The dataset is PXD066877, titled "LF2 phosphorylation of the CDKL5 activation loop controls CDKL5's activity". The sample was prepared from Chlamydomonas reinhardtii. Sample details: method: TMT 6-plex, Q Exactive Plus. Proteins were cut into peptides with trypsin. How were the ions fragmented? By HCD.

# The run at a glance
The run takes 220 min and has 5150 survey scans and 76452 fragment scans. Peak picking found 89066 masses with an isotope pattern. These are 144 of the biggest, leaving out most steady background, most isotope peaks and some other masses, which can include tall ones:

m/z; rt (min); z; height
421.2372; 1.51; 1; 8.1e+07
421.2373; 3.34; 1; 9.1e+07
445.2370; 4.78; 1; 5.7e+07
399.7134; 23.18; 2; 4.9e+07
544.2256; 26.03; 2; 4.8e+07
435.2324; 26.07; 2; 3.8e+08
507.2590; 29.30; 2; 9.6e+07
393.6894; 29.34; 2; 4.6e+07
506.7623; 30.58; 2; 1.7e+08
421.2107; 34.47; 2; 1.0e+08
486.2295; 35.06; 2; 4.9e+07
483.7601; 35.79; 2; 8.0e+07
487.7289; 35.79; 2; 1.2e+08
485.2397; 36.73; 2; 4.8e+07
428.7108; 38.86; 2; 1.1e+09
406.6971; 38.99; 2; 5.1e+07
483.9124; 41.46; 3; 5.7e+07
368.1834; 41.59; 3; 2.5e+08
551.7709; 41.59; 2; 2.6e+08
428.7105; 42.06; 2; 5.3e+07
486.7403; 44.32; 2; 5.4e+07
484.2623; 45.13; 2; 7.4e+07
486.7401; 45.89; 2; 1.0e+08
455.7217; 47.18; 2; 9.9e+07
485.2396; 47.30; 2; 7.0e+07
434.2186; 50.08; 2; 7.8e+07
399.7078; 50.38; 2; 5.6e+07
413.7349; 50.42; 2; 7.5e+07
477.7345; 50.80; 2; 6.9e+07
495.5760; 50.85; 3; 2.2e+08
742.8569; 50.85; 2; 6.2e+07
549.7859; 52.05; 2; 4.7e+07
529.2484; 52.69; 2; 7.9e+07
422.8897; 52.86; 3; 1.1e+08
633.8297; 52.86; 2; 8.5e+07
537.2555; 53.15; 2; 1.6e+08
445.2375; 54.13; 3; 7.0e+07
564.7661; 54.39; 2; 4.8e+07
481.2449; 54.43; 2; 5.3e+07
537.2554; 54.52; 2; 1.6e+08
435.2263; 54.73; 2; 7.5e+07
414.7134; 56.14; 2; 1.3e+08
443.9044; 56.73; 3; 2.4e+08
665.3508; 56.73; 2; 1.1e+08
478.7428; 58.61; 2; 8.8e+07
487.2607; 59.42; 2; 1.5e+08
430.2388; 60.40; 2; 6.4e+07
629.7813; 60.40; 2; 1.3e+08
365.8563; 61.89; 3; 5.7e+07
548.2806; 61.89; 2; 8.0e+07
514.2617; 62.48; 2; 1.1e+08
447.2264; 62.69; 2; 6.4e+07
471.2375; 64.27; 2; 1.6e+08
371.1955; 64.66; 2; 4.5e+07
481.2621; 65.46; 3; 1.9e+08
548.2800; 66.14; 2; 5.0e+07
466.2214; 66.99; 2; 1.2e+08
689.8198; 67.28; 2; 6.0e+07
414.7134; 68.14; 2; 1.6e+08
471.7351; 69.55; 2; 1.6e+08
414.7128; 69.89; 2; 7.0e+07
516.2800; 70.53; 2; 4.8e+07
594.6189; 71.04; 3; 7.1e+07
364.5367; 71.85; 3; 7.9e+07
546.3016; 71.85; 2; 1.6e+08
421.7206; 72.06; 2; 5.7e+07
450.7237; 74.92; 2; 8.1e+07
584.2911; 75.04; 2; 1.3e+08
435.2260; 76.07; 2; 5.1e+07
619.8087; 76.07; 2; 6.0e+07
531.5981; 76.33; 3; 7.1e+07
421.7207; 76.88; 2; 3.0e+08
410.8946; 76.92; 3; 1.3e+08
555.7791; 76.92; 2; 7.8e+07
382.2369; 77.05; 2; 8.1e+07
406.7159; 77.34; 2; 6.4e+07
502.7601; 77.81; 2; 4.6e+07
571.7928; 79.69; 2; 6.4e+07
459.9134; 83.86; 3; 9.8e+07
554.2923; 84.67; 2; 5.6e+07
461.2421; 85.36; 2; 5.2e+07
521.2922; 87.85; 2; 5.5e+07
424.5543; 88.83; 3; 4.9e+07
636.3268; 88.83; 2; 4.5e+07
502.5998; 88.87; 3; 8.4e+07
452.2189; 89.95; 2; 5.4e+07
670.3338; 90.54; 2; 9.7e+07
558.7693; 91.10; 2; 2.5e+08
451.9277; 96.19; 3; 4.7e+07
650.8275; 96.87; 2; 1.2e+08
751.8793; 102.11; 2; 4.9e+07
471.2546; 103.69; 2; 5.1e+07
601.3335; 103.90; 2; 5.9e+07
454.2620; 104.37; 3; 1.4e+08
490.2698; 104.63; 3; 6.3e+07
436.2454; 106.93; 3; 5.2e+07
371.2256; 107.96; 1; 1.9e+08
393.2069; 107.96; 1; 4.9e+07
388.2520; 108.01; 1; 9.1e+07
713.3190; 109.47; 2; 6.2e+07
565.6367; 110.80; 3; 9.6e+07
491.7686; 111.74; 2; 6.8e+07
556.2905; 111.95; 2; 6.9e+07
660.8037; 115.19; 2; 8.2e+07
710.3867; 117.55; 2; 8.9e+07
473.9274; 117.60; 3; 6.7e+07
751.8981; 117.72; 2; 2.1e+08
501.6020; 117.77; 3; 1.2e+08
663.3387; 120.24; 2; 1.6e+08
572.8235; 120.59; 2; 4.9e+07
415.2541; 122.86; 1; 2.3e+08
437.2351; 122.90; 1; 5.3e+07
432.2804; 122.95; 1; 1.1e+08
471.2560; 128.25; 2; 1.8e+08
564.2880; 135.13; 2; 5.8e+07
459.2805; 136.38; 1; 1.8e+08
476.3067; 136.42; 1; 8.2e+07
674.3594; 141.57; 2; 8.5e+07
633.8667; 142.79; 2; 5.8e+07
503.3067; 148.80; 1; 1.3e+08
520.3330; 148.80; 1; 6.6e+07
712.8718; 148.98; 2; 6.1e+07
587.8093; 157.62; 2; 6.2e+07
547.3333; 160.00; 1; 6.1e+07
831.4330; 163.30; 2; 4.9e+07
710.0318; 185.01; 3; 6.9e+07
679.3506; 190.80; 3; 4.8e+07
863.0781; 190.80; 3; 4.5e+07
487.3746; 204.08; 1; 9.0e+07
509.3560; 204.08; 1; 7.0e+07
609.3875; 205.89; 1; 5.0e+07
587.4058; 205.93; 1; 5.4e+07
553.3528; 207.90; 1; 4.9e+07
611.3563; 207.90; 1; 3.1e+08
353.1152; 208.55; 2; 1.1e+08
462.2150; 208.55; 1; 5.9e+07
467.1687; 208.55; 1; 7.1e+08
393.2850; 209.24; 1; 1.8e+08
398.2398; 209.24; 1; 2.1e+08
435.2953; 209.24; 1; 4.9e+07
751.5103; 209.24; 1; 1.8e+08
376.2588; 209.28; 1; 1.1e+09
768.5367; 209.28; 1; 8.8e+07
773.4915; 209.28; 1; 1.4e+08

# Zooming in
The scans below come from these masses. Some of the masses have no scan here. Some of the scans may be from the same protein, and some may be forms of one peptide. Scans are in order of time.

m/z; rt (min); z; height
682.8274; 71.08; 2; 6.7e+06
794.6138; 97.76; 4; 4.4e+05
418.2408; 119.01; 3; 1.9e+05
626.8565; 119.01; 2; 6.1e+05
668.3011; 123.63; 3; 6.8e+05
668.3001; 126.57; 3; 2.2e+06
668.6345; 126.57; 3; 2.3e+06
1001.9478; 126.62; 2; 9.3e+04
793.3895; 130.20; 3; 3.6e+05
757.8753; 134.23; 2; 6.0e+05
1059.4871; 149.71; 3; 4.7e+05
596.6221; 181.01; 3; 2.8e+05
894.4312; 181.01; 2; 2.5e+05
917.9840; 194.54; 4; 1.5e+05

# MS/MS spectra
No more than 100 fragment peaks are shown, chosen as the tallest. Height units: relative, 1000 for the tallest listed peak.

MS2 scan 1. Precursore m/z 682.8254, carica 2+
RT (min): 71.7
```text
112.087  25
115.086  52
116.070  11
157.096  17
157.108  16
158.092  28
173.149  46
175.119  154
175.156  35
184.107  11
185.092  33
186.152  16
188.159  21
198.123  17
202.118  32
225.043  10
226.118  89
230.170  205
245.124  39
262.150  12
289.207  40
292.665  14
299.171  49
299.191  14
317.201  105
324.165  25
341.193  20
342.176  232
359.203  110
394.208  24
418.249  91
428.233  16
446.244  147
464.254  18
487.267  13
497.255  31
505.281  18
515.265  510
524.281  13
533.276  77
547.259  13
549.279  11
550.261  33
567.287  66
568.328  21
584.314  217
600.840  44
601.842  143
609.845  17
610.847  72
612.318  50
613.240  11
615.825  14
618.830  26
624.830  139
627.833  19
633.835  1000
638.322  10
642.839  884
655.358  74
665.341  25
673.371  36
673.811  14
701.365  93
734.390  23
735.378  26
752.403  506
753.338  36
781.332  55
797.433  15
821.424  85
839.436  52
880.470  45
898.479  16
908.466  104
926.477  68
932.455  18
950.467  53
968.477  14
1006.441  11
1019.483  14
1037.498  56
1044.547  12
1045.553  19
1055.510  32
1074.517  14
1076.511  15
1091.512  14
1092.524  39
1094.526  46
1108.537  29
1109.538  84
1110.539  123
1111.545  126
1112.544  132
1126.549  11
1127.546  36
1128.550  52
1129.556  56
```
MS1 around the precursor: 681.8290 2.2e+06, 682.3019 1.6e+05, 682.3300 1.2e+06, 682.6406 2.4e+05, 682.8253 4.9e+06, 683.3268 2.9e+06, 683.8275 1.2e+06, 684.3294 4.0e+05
Interpreted peaks: y1 +R 175.119, y2 +S 262.150, y3 +P 359.203, y5 +PQ 584.314, y7 +PA 752.403, b1 +(tmt)-S 317.201, b2 +E 446.244, b3 +S(ph) 613.240, b5 +PA 781.332, b7 +PQ 1006.441, y1-H2O 157.108, y1-NH3 158.092, y2-NH3 245.124, y3-H2O 341.193, y3-NH3 342.176, y5-NH3 567.287, y6-NH3 638.322, y7-H2O 734.390, y7-NH3 735.378, y8-H3PO4 821.424, y9-H3PO4 950.467, b2-H2O 428.233, b3-H3PO4 515.265, b4-H3PO4 612.318, b7-H3PO4 908.466, a1 289.207, a2 418.249, a5 753.338, parent-H3PO4^2+ 633.835, parent-H2O^2+ 673.811, internal-PS-CO 157.096, internal-PS 185.092, internal-PQ-CO 198.123, internal-PQ 226.118, internal-PAPQ 394.208, R-NH3 immonium 112.087, cleaved tag 230.170
Shortlist:
#1 (tmt)-SES(ph)PAPQPSR (99%)

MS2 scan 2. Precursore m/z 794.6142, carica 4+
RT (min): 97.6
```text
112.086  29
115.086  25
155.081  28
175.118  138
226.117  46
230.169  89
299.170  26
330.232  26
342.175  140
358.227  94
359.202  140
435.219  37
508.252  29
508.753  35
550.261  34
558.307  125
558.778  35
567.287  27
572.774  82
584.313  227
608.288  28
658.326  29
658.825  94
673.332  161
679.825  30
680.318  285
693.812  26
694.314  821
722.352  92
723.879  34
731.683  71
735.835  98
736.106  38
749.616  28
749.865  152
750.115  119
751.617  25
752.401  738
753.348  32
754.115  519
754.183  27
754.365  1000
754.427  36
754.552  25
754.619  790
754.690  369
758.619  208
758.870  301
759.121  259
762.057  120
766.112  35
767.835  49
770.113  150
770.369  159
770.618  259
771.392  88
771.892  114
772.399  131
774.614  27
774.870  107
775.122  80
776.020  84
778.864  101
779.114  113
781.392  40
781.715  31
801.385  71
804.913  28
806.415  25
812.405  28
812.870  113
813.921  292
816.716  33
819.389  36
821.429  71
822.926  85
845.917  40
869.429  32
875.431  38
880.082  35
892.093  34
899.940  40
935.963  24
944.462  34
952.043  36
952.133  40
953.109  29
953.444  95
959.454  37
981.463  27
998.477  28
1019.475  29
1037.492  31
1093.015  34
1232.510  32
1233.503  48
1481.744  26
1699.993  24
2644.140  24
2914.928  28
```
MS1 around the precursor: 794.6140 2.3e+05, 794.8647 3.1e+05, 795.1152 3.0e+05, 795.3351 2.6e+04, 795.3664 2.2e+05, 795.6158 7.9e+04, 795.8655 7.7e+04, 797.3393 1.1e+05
Compared with scan 1, this peptide measures about 1810.79 Da heavier. Recurring here: that scan's y1, y3, y5 and y7.
Interpreted peaks: y1 +R 175.118, y3 +PS 359.202, y5 +PQ 584.313, y7 +PA 752.401, b1 +(tmt)-Q 358.227, b3 +AE 558.307, b4 +D 673.332, b7^2+ +RGE 508.252, b8^2+ +E 572.774, b9^2+ +A 608.288, b11^2+ +GD 694.314, b12^2+ +M(ox) 767.835, y3-NH3 342.175, y5-NH3 567.287, y8-H3PO4 821.429, y10-H3PO4 1037.492, y13-NH3^2+ 735.835, y14-H3PO4^2+ 723.879, y15-H3PO4^2+ 772.399, y15-NH3^2+ 812.870, y16-H3PO4^2+ 845.917, b5-NH3 812.405, b6-NH3 869.429, b6-NH3^2+ 435.219, b7-NH3 998.477, a1 330.232, parent-H3PO4^4+ 770.113, R-NH3 immonium 112.086, cleaved tag 230.169, b7^2+ isotope 508.753, parent-H3PO4^4+ isotope 770.369, parent-H3PO4^4+ 2nd isotope 770.618
Shortlist:
#1 (tmt)-QAEDRGEEAGDM(ox)PGPVRSES(ph)PAPQPSR (95%)

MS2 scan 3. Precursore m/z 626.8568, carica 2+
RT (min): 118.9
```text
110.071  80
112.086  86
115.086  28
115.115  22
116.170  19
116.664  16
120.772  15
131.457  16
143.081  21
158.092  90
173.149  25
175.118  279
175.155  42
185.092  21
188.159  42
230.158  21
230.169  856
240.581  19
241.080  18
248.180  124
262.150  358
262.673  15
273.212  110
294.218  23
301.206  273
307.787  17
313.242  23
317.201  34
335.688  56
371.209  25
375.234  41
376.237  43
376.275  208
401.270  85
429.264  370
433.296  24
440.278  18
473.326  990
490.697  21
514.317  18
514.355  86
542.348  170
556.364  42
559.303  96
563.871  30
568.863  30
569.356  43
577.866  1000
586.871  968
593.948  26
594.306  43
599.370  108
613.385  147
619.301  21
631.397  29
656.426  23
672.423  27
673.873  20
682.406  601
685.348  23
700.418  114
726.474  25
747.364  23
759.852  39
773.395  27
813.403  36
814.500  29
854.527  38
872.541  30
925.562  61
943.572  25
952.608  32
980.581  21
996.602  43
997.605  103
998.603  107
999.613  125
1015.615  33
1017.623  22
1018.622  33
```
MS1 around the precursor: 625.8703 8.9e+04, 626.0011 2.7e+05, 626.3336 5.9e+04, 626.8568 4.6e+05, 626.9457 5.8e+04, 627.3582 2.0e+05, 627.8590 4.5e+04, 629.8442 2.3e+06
Interpreted peaks: y1 +K(tmt) 376.275, y2 +P 473.326, b1 +(tmt)-A 301.206, b2 +Q 429.264, b3 +L 542.348, b4 +G 599.370, y3-H3PO4 556.364, y4-H3PO4 613.385, y5-H3PO4 726.474, y6-H3PO4 854.527, b5-H3PO4 682.406, a1 273.212, a2 401.270, a3 514.355, parent-H3PO4^2+ 577.866, cleaved tag 230.169
Shortlist:
#1 (tmt)-AQLGT(ph)PK(tmt) (99%)

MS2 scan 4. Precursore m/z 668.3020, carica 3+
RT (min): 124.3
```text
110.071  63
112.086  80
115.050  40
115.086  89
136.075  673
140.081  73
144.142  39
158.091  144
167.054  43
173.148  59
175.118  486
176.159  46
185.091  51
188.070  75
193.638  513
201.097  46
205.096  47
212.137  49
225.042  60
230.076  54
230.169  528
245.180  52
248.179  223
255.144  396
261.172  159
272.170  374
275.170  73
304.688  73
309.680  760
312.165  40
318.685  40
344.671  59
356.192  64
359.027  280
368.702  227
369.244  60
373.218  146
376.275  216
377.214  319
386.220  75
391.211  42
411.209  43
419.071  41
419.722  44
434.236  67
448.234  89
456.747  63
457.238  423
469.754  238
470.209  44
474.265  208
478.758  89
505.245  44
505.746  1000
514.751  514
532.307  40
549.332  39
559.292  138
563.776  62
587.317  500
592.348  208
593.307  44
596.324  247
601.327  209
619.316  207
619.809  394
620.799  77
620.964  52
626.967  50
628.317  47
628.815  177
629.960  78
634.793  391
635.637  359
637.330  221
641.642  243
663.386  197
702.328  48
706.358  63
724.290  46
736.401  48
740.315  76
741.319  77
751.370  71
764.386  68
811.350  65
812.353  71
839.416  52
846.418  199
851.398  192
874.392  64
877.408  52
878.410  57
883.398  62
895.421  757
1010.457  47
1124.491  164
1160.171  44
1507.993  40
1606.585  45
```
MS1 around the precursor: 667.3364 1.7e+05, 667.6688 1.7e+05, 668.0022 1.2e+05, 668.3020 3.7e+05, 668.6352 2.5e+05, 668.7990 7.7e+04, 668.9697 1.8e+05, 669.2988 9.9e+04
Interpreted peaks: y1 +R 175.118, y2 +P 272.170, y3 +T 373.218, y4 +T 474.265, y5 +Y 637.330, y6 +N 751.370, y8 +GS 895.421, y9 +N(deam) 1010.457, y11 +GG 1124.491, b1^2+ +(tmt)-R 193.638, b2 +Y 549.332, b2^2+ 275.170, b3^2+ +S 318.685, y1-NH3 158.091, y2-NH3 255.144, y3-NH3 356.192, y4-NH3 457.238, y5-H2O 619.316, y8-H2O 877.408, b2-NH3 532.307, b3-H2O^2+ 309.680, parent-H3PO4^3+ 635.637, internal-GGN(deam) 230.076, R-NH3 immonium 112.086, Y immonium 136.075, cleaved tag 230.169, y8-H2O isotope 878.410
Shortlist:
#1 (tmt)-RYSY(ph)GGN(deam)GSNYTTPR (75%)
#2 (tmt)-RYS(ph)YGGNGSNYTTPR with an M+1 precursor (10%)

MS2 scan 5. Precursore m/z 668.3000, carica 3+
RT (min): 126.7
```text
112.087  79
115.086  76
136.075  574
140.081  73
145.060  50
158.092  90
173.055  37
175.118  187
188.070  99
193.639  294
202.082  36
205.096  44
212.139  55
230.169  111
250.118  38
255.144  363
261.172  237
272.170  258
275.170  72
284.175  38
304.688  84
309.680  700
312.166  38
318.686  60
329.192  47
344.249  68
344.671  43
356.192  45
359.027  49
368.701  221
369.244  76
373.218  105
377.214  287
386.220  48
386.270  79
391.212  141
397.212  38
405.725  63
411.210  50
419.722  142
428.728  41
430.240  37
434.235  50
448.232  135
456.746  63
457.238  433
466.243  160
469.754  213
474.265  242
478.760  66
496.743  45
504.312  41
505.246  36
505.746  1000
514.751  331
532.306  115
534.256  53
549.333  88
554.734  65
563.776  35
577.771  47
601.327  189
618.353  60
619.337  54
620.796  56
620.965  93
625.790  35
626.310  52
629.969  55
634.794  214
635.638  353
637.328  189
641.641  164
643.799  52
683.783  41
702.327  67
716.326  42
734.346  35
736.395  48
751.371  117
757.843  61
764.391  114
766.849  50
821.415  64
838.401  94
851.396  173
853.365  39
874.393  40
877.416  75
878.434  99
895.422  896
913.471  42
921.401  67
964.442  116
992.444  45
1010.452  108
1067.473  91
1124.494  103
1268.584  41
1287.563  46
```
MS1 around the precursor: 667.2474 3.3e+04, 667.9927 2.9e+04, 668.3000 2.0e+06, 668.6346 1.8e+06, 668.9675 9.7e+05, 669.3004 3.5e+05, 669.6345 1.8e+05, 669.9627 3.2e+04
Interpreted peaks: y1 +R 175.118, y2 +P 272.170, y3 +T 373.218, y4 +T 474.265, y5 +Y 637.328, y6 +N 751.371, y7 +S 838.401, y8 +G 895.422, y9 +N(deam) 1010.452, y10 +G 1067.473, y11 +G 1124.494, y12 +Y 1287.563, b1 +(tmt)-R 386.270, b1^2+ 193.639, b2 +Y 549.333, b2^2+ 275.170, b3 +S(ph) 716.326, b7^2+ 554.734, b10^2+ +GSN 683.783, y1-NH3 158.092, y2-NH3 255.144, y3-NH3 356.192, y4-NH3 457.238, y6-NH3 734.346, y8-H2O 877.416, y9-H2O 992.444, b2-NH3 532.306, b3-H3PO4 618.353, b3-H3PO4^2+ 309.680, b4-H3PO4^2+ 391.212, b5-H3PO4^2+ 419.722, b6-H3PO4^2+ 448.232, b7-H3PO4^2+ 505.746, b8-H3PO4^2+ 534.256, b9-H3PO4^2+ 577.771, b10-H3PO4 1268.584, b10-H3PO4^2+ 634.794, b12-H3PO4^2+ 766.849, parent-H3PO4^3+ 635.638, internal-GS 145.060, internal-GN(deam) 173.055, internal-SN 202.082, R-NH3 immonium 112.087, Y immonium 136.075, cleaved tag 230.169
Shortlist:
#1 (tmt)-RYS(ph)YGGN(deam)GSNYTTPR (90%)

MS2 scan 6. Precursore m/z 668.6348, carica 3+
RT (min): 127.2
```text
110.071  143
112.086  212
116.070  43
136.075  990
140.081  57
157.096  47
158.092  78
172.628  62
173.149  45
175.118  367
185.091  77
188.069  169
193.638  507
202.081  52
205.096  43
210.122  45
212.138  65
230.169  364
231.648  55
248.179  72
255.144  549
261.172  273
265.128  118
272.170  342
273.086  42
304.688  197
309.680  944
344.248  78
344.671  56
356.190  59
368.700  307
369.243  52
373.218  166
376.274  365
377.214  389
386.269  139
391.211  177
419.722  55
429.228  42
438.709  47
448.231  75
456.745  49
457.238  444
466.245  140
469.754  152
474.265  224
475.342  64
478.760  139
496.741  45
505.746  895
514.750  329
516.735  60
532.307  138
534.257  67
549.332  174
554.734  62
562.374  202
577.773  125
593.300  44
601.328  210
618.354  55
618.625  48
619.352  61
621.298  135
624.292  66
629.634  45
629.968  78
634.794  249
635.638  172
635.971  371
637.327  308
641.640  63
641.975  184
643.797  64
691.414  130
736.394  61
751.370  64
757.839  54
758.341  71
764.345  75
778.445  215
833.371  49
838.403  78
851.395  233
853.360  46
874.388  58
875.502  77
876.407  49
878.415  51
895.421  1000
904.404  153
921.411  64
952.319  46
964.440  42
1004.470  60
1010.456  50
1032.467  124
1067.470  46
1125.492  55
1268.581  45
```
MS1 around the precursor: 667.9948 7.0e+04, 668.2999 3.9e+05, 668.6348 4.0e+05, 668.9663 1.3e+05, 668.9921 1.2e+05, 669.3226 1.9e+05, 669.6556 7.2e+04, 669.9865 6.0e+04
Interpreted peaks: y1 +R 175.118, y2 +P 272.170, y3 +T 373.218, y4 +T 474.265, y5 +Y 637.327, y6 +N 751.370, y7 +S 838.403, y8 +G 895.421, y9 +N(deam) 1010.456, y10 +G 1067.470, b1 +(tmt)-R 386.269, b1^2+ 193.638, b2 +Y 549.332, b7^2+ 554.734, y1-NH3 158.092, y2-NH3 255.144, y3-NH3 356.190, y4-NH3 457.238, b2-NH3 532.307, b3-H2O 618.354, b3-H2O^2+ 309.680, parent-H3PO4^3+ 635.638, internal-SN 202.081, R-NH3 immonium 112.086, Y immonium 136.075, cleaved tag 230.169, b3-H2O isotope 619.352, parent-H3PO4^3+ isotope 635.971
Shortlist:
#1 (tmt)-RYSY(ph)GGN(deam)GSNYTTPR with an M+1 precursor (65%)
#2 (tmt)-RYS(ph)YGGNGSNYTTPR with an M+2 precursor (20%)

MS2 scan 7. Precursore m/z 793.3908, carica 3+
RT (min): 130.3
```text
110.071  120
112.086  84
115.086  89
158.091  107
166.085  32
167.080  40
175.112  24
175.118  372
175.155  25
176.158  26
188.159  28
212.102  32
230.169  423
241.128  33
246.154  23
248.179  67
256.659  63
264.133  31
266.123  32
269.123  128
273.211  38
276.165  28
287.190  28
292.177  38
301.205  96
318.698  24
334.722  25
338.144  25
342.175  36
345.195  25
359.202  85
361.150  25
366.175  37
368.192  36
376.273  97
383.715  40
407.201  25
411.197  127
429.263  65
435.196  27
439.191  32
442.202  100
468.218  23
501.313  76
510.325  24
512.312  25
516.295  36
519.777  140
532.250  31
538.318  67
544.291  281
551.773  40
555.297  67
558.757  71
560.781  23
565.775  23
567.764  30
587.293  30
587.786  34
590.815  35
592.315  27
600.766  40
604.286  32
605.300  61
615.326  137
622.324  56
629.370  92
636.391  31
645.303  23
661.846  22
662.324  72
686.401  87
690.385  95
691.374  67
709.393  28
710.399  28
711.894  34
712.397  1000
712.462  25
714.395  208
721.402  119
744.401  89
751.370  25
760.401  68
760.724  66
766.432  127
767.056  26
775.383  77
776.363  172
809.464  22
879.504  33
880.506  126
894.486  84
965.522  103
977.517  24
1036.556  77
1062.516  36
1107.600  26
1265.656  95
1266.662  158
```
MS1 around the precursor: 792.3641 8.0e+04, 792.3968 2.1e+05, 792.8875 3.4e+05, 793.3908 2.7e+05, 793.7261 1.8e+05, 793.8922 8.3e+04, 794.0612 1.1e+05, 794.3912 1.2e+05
Interpreted peaks: y1 +R 175.118, y2 +A 246.154, y5 +LAA 501.313, y6 +Q 629.370, y7 +H 766.432, y7^2+ 383.715, y8 +Q 894.486, y9 +A 965.522, y10 +A 1036.556, y11 +A 1107.600, b9^2+ 600.766, y1-NH3 158.091, b3-H3PO4 512.312, b3-H3PO4^2+ 256.659, b4-H3PO4^2+ 292.177, b9-H3PO4^2+ 551.773, b10-H3PO4^2+ 587.293, parent-H3PO4^3+ 760.724, internal-AAAQ 342.175, H immonium 110.071, R-NH3 immonium 112.086, cleaved tag 230.169
Shortlist:
#1 (tmt)-RGS(ph)AISGM(ox)DAAAAQHQLAAAR (95%)

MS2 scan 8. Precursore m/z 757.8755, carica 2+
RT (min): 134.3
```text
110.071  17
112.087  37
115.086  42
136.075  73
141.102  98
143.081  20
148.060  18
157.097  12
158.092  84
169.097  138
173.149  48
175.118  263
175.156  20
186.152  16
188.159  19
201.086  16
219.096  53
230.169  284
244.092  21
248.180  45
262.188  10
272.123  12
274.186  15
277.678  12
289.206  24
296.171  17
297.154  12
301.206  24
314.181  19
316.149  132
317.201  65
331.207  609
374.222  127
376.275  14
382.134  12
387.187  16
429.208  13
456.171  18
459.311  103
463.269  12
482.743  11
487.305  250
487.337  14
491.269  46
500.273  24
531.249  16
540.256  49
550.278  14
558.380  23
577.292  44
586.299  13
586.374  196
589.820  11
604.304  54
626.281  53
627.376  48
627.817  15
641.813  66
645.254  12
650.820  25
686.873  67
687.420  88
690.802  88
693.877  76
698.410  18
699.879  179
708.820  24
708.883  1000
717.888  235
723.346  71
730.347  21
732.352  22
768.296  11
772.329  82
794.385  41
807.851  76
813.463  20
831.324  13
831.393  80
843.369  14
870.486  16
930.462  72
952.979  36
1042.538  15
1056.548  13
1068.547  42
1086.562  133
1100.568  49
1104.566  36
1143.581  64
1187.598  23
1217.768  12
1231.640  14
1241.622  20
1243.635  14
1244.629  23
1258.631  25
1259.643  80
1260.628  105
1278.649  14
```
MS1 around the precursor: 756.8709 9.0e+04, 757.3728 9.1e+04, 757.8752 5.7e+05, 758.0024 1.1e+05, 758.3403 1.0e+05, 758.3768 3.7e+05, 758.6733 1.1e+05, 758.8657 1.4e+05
Interpreted peaks: y1 +R 175.118, y2 +V 274.186, y3 +G 331.207, y6 +GTD 604.304, b1 +(tmt)-S 317.201, b2 +G 374.222, b3 +L 487.305, b4 +V 586.374, b5 +T 687.420, y1-NH3 158.092, y3-NH3 314.181, y4-NH3 429.208, y8-H3PO4 730.347, y9-H3PO4 831.393, y10-H3PO4 930.462, y12-H3PO4 1100.568, b7-H3PO4 813.463, b8-H3PO4 870.486, b10-H3PO4 1086.562, b11-H3PO4 1143.581, a1 289.206, a3 459.311, a4 558.380, parent-H3PO4^2+ 708.883, internal-GV 157.097, internal-DGV 272.123, R-NH3 immonium 112.087, cleaved tag 230.169
Shortlist:
#1 (tmt)-SGLVTGS(ph)GTDGVR (98%)

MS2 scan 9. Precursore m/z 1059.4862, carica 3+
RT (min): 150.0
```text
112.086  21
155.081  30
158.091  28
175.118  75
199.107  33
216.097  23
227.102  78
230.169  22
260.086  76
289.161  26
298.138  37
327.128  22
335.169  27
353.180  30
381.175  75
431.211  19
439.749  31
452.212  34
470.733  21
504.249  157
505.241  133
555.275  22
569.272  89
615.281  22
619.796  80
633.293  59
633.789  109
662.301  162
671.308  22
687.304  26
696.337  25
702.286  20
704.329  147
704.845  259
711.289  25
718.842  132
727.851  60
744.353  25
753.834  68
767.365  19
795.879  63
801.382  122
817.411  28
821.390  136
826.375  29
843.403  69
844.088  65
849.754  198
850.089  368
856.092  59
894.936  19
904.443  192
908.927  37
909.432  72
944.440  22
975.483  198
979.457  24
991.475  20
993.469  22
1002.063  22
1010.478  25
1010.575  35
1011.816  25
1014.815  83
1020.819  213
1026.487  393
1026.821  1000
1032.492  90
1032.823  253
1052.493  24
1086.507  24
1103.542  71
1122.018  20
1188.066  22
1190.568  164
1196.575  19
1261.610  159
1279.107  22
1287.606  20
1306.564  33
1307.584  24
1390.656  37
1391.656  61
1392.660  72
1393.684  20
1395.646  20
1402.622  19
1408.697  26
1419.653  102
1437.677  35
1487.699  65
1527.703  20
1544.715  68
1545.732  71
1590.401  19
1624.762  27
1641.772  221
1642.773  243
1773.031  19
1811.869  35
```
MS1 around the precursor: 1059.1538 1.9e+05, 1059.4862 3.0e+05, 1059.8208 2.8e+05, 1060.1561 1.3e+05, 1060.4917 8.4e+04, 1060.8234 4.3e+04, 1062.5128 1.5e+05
Interpreted peaks: no assignments
Shortlist: unknown

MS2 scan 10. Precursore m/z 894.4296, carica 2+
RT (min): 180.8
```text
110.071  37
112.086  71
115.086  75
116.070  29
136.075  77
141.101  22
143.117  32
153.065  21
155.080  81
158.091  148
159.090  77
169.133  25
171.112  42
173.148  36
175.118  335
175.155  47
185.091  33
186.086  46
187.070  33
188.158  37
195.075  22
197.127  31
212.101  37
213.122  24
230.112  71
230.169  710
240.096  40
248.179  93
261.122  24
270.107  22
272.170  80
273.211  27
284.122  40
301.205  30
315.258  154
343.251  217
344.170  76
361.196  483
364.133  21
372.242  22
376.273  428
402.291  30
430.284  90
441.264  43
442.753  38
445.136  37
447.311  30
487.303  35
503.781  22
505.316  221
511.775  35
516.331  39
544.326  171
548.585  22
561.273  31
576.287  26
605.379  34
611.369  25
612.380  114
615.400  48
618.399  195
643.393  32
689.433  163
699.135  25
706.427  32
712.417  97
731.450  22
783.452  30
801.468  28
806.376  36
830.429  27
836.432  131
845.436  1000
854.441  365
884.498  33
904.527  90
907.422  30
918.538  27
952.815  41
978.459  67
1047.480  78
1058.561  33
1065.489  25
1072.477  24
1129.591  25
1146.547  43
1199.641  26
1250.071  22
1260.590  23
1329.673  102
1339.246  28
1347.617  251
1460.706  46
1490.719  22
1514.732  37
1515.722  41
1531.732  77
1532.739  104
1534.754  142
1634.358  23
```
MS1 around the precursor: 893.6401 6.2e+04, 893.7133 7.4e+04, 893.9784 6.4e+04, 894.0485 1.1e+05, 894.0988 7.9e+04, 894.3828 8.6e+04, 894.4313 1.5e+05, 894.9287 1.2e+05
Interpreted peaks: y1 +R 175.118, y2 +W 361.196, y4 +AE 561.273, y7 +SSA 806.376, y8 +T 907.422, y9 +A 978.459, b1 +(tmt)-L 343.251, b2 +S 430.284, b3 +N 544.326, b4 +V 643.393, y1-NH3 158.091, y2-NH3 344.170, y10-H3PO4 1047.480, y11-H3PO4 1146.547, y12-H3PO4 1260.590, y13-H3PO4 1347.617, b5-H3PO4 712.417, b6-H3PO4 783.452, b7-H3PO4 884.498, b9-H3PO4 1058.561, b10-H3PO4 1129.591, b12-H3PO4 1329.673, a1 315.258, a2 402.291, a3 516.331, a4 615.400, parent-H3PO4^2+ 845.436, internal-SAA-H2O 212.101, internal-SAA 230.112, R-NH3 immonium 112.086, W immonium 159.090, cleaved tag 230.169
Shortlist:
#1 (tmt)-LSNVS(ph)ATSSAAEWR (99%)

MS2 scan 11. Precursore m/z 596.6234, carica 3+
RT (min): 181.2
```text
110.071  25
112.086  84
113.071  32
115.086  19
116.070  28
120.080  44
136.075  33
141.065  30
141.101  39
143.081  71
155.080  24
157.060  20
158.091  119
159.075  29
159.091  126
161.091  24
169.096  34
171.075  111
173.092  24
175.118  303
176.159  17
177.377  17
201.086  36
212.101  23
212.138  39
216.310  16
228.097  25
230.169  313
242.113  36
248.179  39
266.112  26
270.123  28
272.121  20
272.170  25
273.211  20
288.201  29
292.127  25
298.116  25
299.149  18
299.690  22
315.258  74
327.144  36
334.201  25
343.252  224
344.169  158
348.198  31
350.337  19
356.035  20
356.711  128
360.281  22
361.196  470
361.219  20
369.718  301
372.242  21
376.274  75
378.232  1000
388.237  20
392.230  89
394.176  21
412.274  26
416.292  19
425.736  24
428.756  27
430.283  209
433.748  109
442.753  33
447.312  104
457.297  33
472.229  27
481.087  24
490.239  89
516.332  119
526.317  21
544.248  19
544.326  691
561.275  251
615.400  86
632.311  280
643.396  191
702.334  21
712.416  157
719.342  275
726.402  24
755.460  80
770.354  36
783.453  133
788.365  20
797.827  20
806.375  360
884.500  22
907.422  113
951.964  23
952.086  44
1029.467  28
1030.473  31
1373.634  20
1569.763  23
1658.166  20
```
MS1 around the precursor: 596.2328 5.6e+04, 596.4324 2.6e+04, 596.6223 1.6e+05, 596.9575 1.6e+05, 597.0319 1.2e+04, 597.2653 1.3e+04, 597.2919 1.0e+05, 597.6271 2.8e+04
Same neutral mass as scan 10, in a different charge state and at about the same time. Shared peaks include scan 10's b2, b3, b4, y1, y2, y4, y7 and y8.
Interpreted peaks: y1 +R 175.118, y2 +W 361.196, y3 +E 490.239, y4 +A 561.275, y5 +A 632.311, y6 +S 719.342, y7 +S 806.375, y8 +T 907.422, b1 +(tmt)-L 343.252, b2 +S 430.283, b3 +N 544.326, b4 +V 643.396, y1-NH3 158.091, y2-NH3 344.169, y3-H2O 472.229, y4-NH3 544.248, y7-H2O 788.365, b2-H2O 412.274, b3-H2O 526.317, b5-H3PO4 712.416, b6-H3PO4 783.453, b7-H3PO4 884.500, a1 315.258, a3 516.332, a4 615.400, internal-AA-CO 115.086, internal-SA-H2O 141.065, internal-AA 143.081, internal-AT-H2O 155.080, internal-SA 159.075, internal-AT 173.092, internal-AE 201.086, internal-AAE 272.121, R-NH3 immonium 112.086, W immonium 159.091, cleaved tag 230.169
Shortlist:
#1 (tmt)-LSNVS(ph)ATSSAAEWR (99%)

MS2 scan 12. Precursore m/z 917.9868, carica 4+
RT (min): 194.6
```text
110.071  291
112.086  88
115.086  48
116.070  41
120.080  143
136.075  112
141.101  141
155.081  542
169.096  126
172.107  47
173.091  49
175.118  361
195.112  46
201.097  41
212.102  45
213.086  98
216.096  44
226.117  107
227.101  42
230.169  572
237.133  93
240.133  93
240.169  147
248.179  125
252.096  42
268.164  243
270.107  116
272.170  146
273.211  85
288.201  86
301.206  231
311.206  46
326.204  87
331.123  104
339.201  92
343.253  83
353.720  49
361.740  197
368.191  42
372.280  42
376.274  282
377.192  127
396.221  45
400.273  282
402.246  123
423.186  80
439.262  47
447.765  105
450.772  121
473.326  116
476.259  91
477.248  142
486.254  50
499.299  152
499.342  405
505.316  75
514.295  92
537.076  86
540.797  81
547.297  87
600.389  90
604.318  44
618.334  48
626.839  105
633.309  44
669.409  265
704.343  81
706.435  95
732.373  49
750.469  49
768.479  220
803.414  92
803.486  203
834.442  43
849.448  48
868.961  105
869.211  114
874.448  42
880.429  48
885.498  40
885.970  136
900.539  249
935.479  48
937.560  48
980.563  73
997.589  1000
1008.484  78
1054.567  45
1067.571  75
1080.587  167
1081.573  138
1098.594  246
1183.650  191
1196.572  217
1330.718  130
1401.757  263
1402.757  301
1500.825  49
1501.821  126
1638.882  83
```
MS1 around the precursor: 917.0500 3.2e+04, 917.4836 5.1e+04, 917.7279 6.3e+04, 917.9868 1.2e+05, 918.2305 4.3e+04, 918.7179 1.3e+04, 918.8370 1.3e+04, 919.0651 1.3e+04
Interpreted peaks: y1 +R 175.118, y2 +L 288.201, y6 706.435, y6^2+ 353.720, y7 +P 803.486, y7^2+ 402.246, y8 +P 900.539, y8^2+ 450.772, y9 +P 997.589, y9^2+ 499.299, y11 +GE 1183.650, y12 +F 1330.718, y13 +A 1401.757, y14 +V 1500.825, b1 +(tmt)-A 301.206, b2 +V 400.273, b3 +V 499.342, b4 +T 600.389, b10 1196.572, y9-NH3 980.563, b5-H3PO4 669.409, b6-H3PO4 768.479, b7-H2O 935.479, b10-H3PO4 1098.594, a1 273.211, a2 372.280, internal-AP-CO 141.101, internal-PG 155.081, internal-AP 169.096, internal-PP 195.112, internal-DP 213.086, internal-SGA 216.096, internal-GAP 226.117, internal-EP 227.101, internal-HV 237.133, internal-APA 240.133, internal-PGL 268.164, internal-DPG 270.107, internal-SGAD 331.123, internal-PGLA 339.201, internal-PAAH 377.192, internal-PGLAG 396.221, internal-PAAHV 476.259, internal-PAAHVA 547.297, H immonium 110.071, R-NH3 immonium 112.086, F immonium 120.080, cleaved tag 230.169, y13 isotope 1402.757, y14 isotope 1501.821
Shortlist:
#1 (tmt)-AVVTS(ph)VSGADPGLAGAGAPAAHVAFGEPPPPLAHLR with an M+2 precursor (85%)

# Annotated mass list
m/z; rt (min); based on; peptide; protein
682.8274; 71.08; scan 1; (tmt)-SES(ph)PAPQPSR; VIT domain-containing protein (A0A2K3DQQ3)
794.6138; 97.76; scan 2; (tmt)-QAEDRGEEAGDM(ox)PGPVRSES(ph)PAPQPSR; VIT domain-containing protein (A0A2K3DQQ3)
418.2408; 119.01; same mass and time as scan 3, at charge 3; (tmt)-AQLGT(ph)PK(tmt); VIT domain-containing protein (A0A2K3DQQ3)
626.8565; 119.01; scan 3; (tmt)-AQLGT(ph)PK(tmt); VIT domain-containing protein (A0A2K3DQQ3)
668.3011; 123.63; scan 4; (tmt)-RYSY(ph)GGN(deam)GSNYTTPR (modification uncertain); VIT domain-containing protein (A0A2K3DQQ3)
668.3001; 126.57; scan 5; (tmt)-RYS(ph)YGGN(deam)GSNYTTPR; VIT domain-containing protein (A0A2K3DQQ3)
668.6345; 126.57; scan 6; (tmt)-RYSY(ph)GGN(deam)GSNYTTPR with an M+1 precursor (modification uncertain); VIT domain-containing protein (A0A2K3DQQ3)
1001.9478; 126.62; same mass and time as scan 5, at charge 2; (tmt)-RYS(ph)YGGN(deam)GSNYTTPR; VIT domain-containing protein (A0A2K3DQQ3)
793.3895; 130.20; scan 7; (tmt)-RGS(ph)AISGM(ox)DAAAAQHQLAAAR; VIT domain-containing protein (A0A2K3DQQ3)
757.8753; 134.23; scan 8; (tmt)-SGLVTGS(ph)GTDGVR; VIT domain-containing protein (A0A2K3DQQ3)
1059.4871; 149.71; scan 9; unknown; -
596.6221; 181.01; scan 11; (tmt)-LSNVS(ph)ATSSAAEWR; VIT domain-containing protein (A0A2K3DQQ3)
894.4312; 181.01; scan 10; (tmt)-LSNVS(ph)ATSSAAEWR; VIT domain-containing protein (A0A2K3DQQ3)
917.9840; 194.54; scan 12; (tmt)-AVVTS(ph)VSGADPGLAGAGAPAAHVAFGEPPPPLAHLR with an M+2 precursor; VIT domain-containing protein (A0A2K3DQQ3)

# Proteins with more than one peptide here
- Scans 1, 2, 3, 4, 5, 6, 7, 8, 10, 11 and 12: 8 peptides of VIT domain-containing protein (CHLRE_06g297800v5, A0A2K3DQQ3). These scans cover residues 1553-1567, 1668-1730, 1745-1757, 2066-2072 and 2428-2462 of its 2699 residues.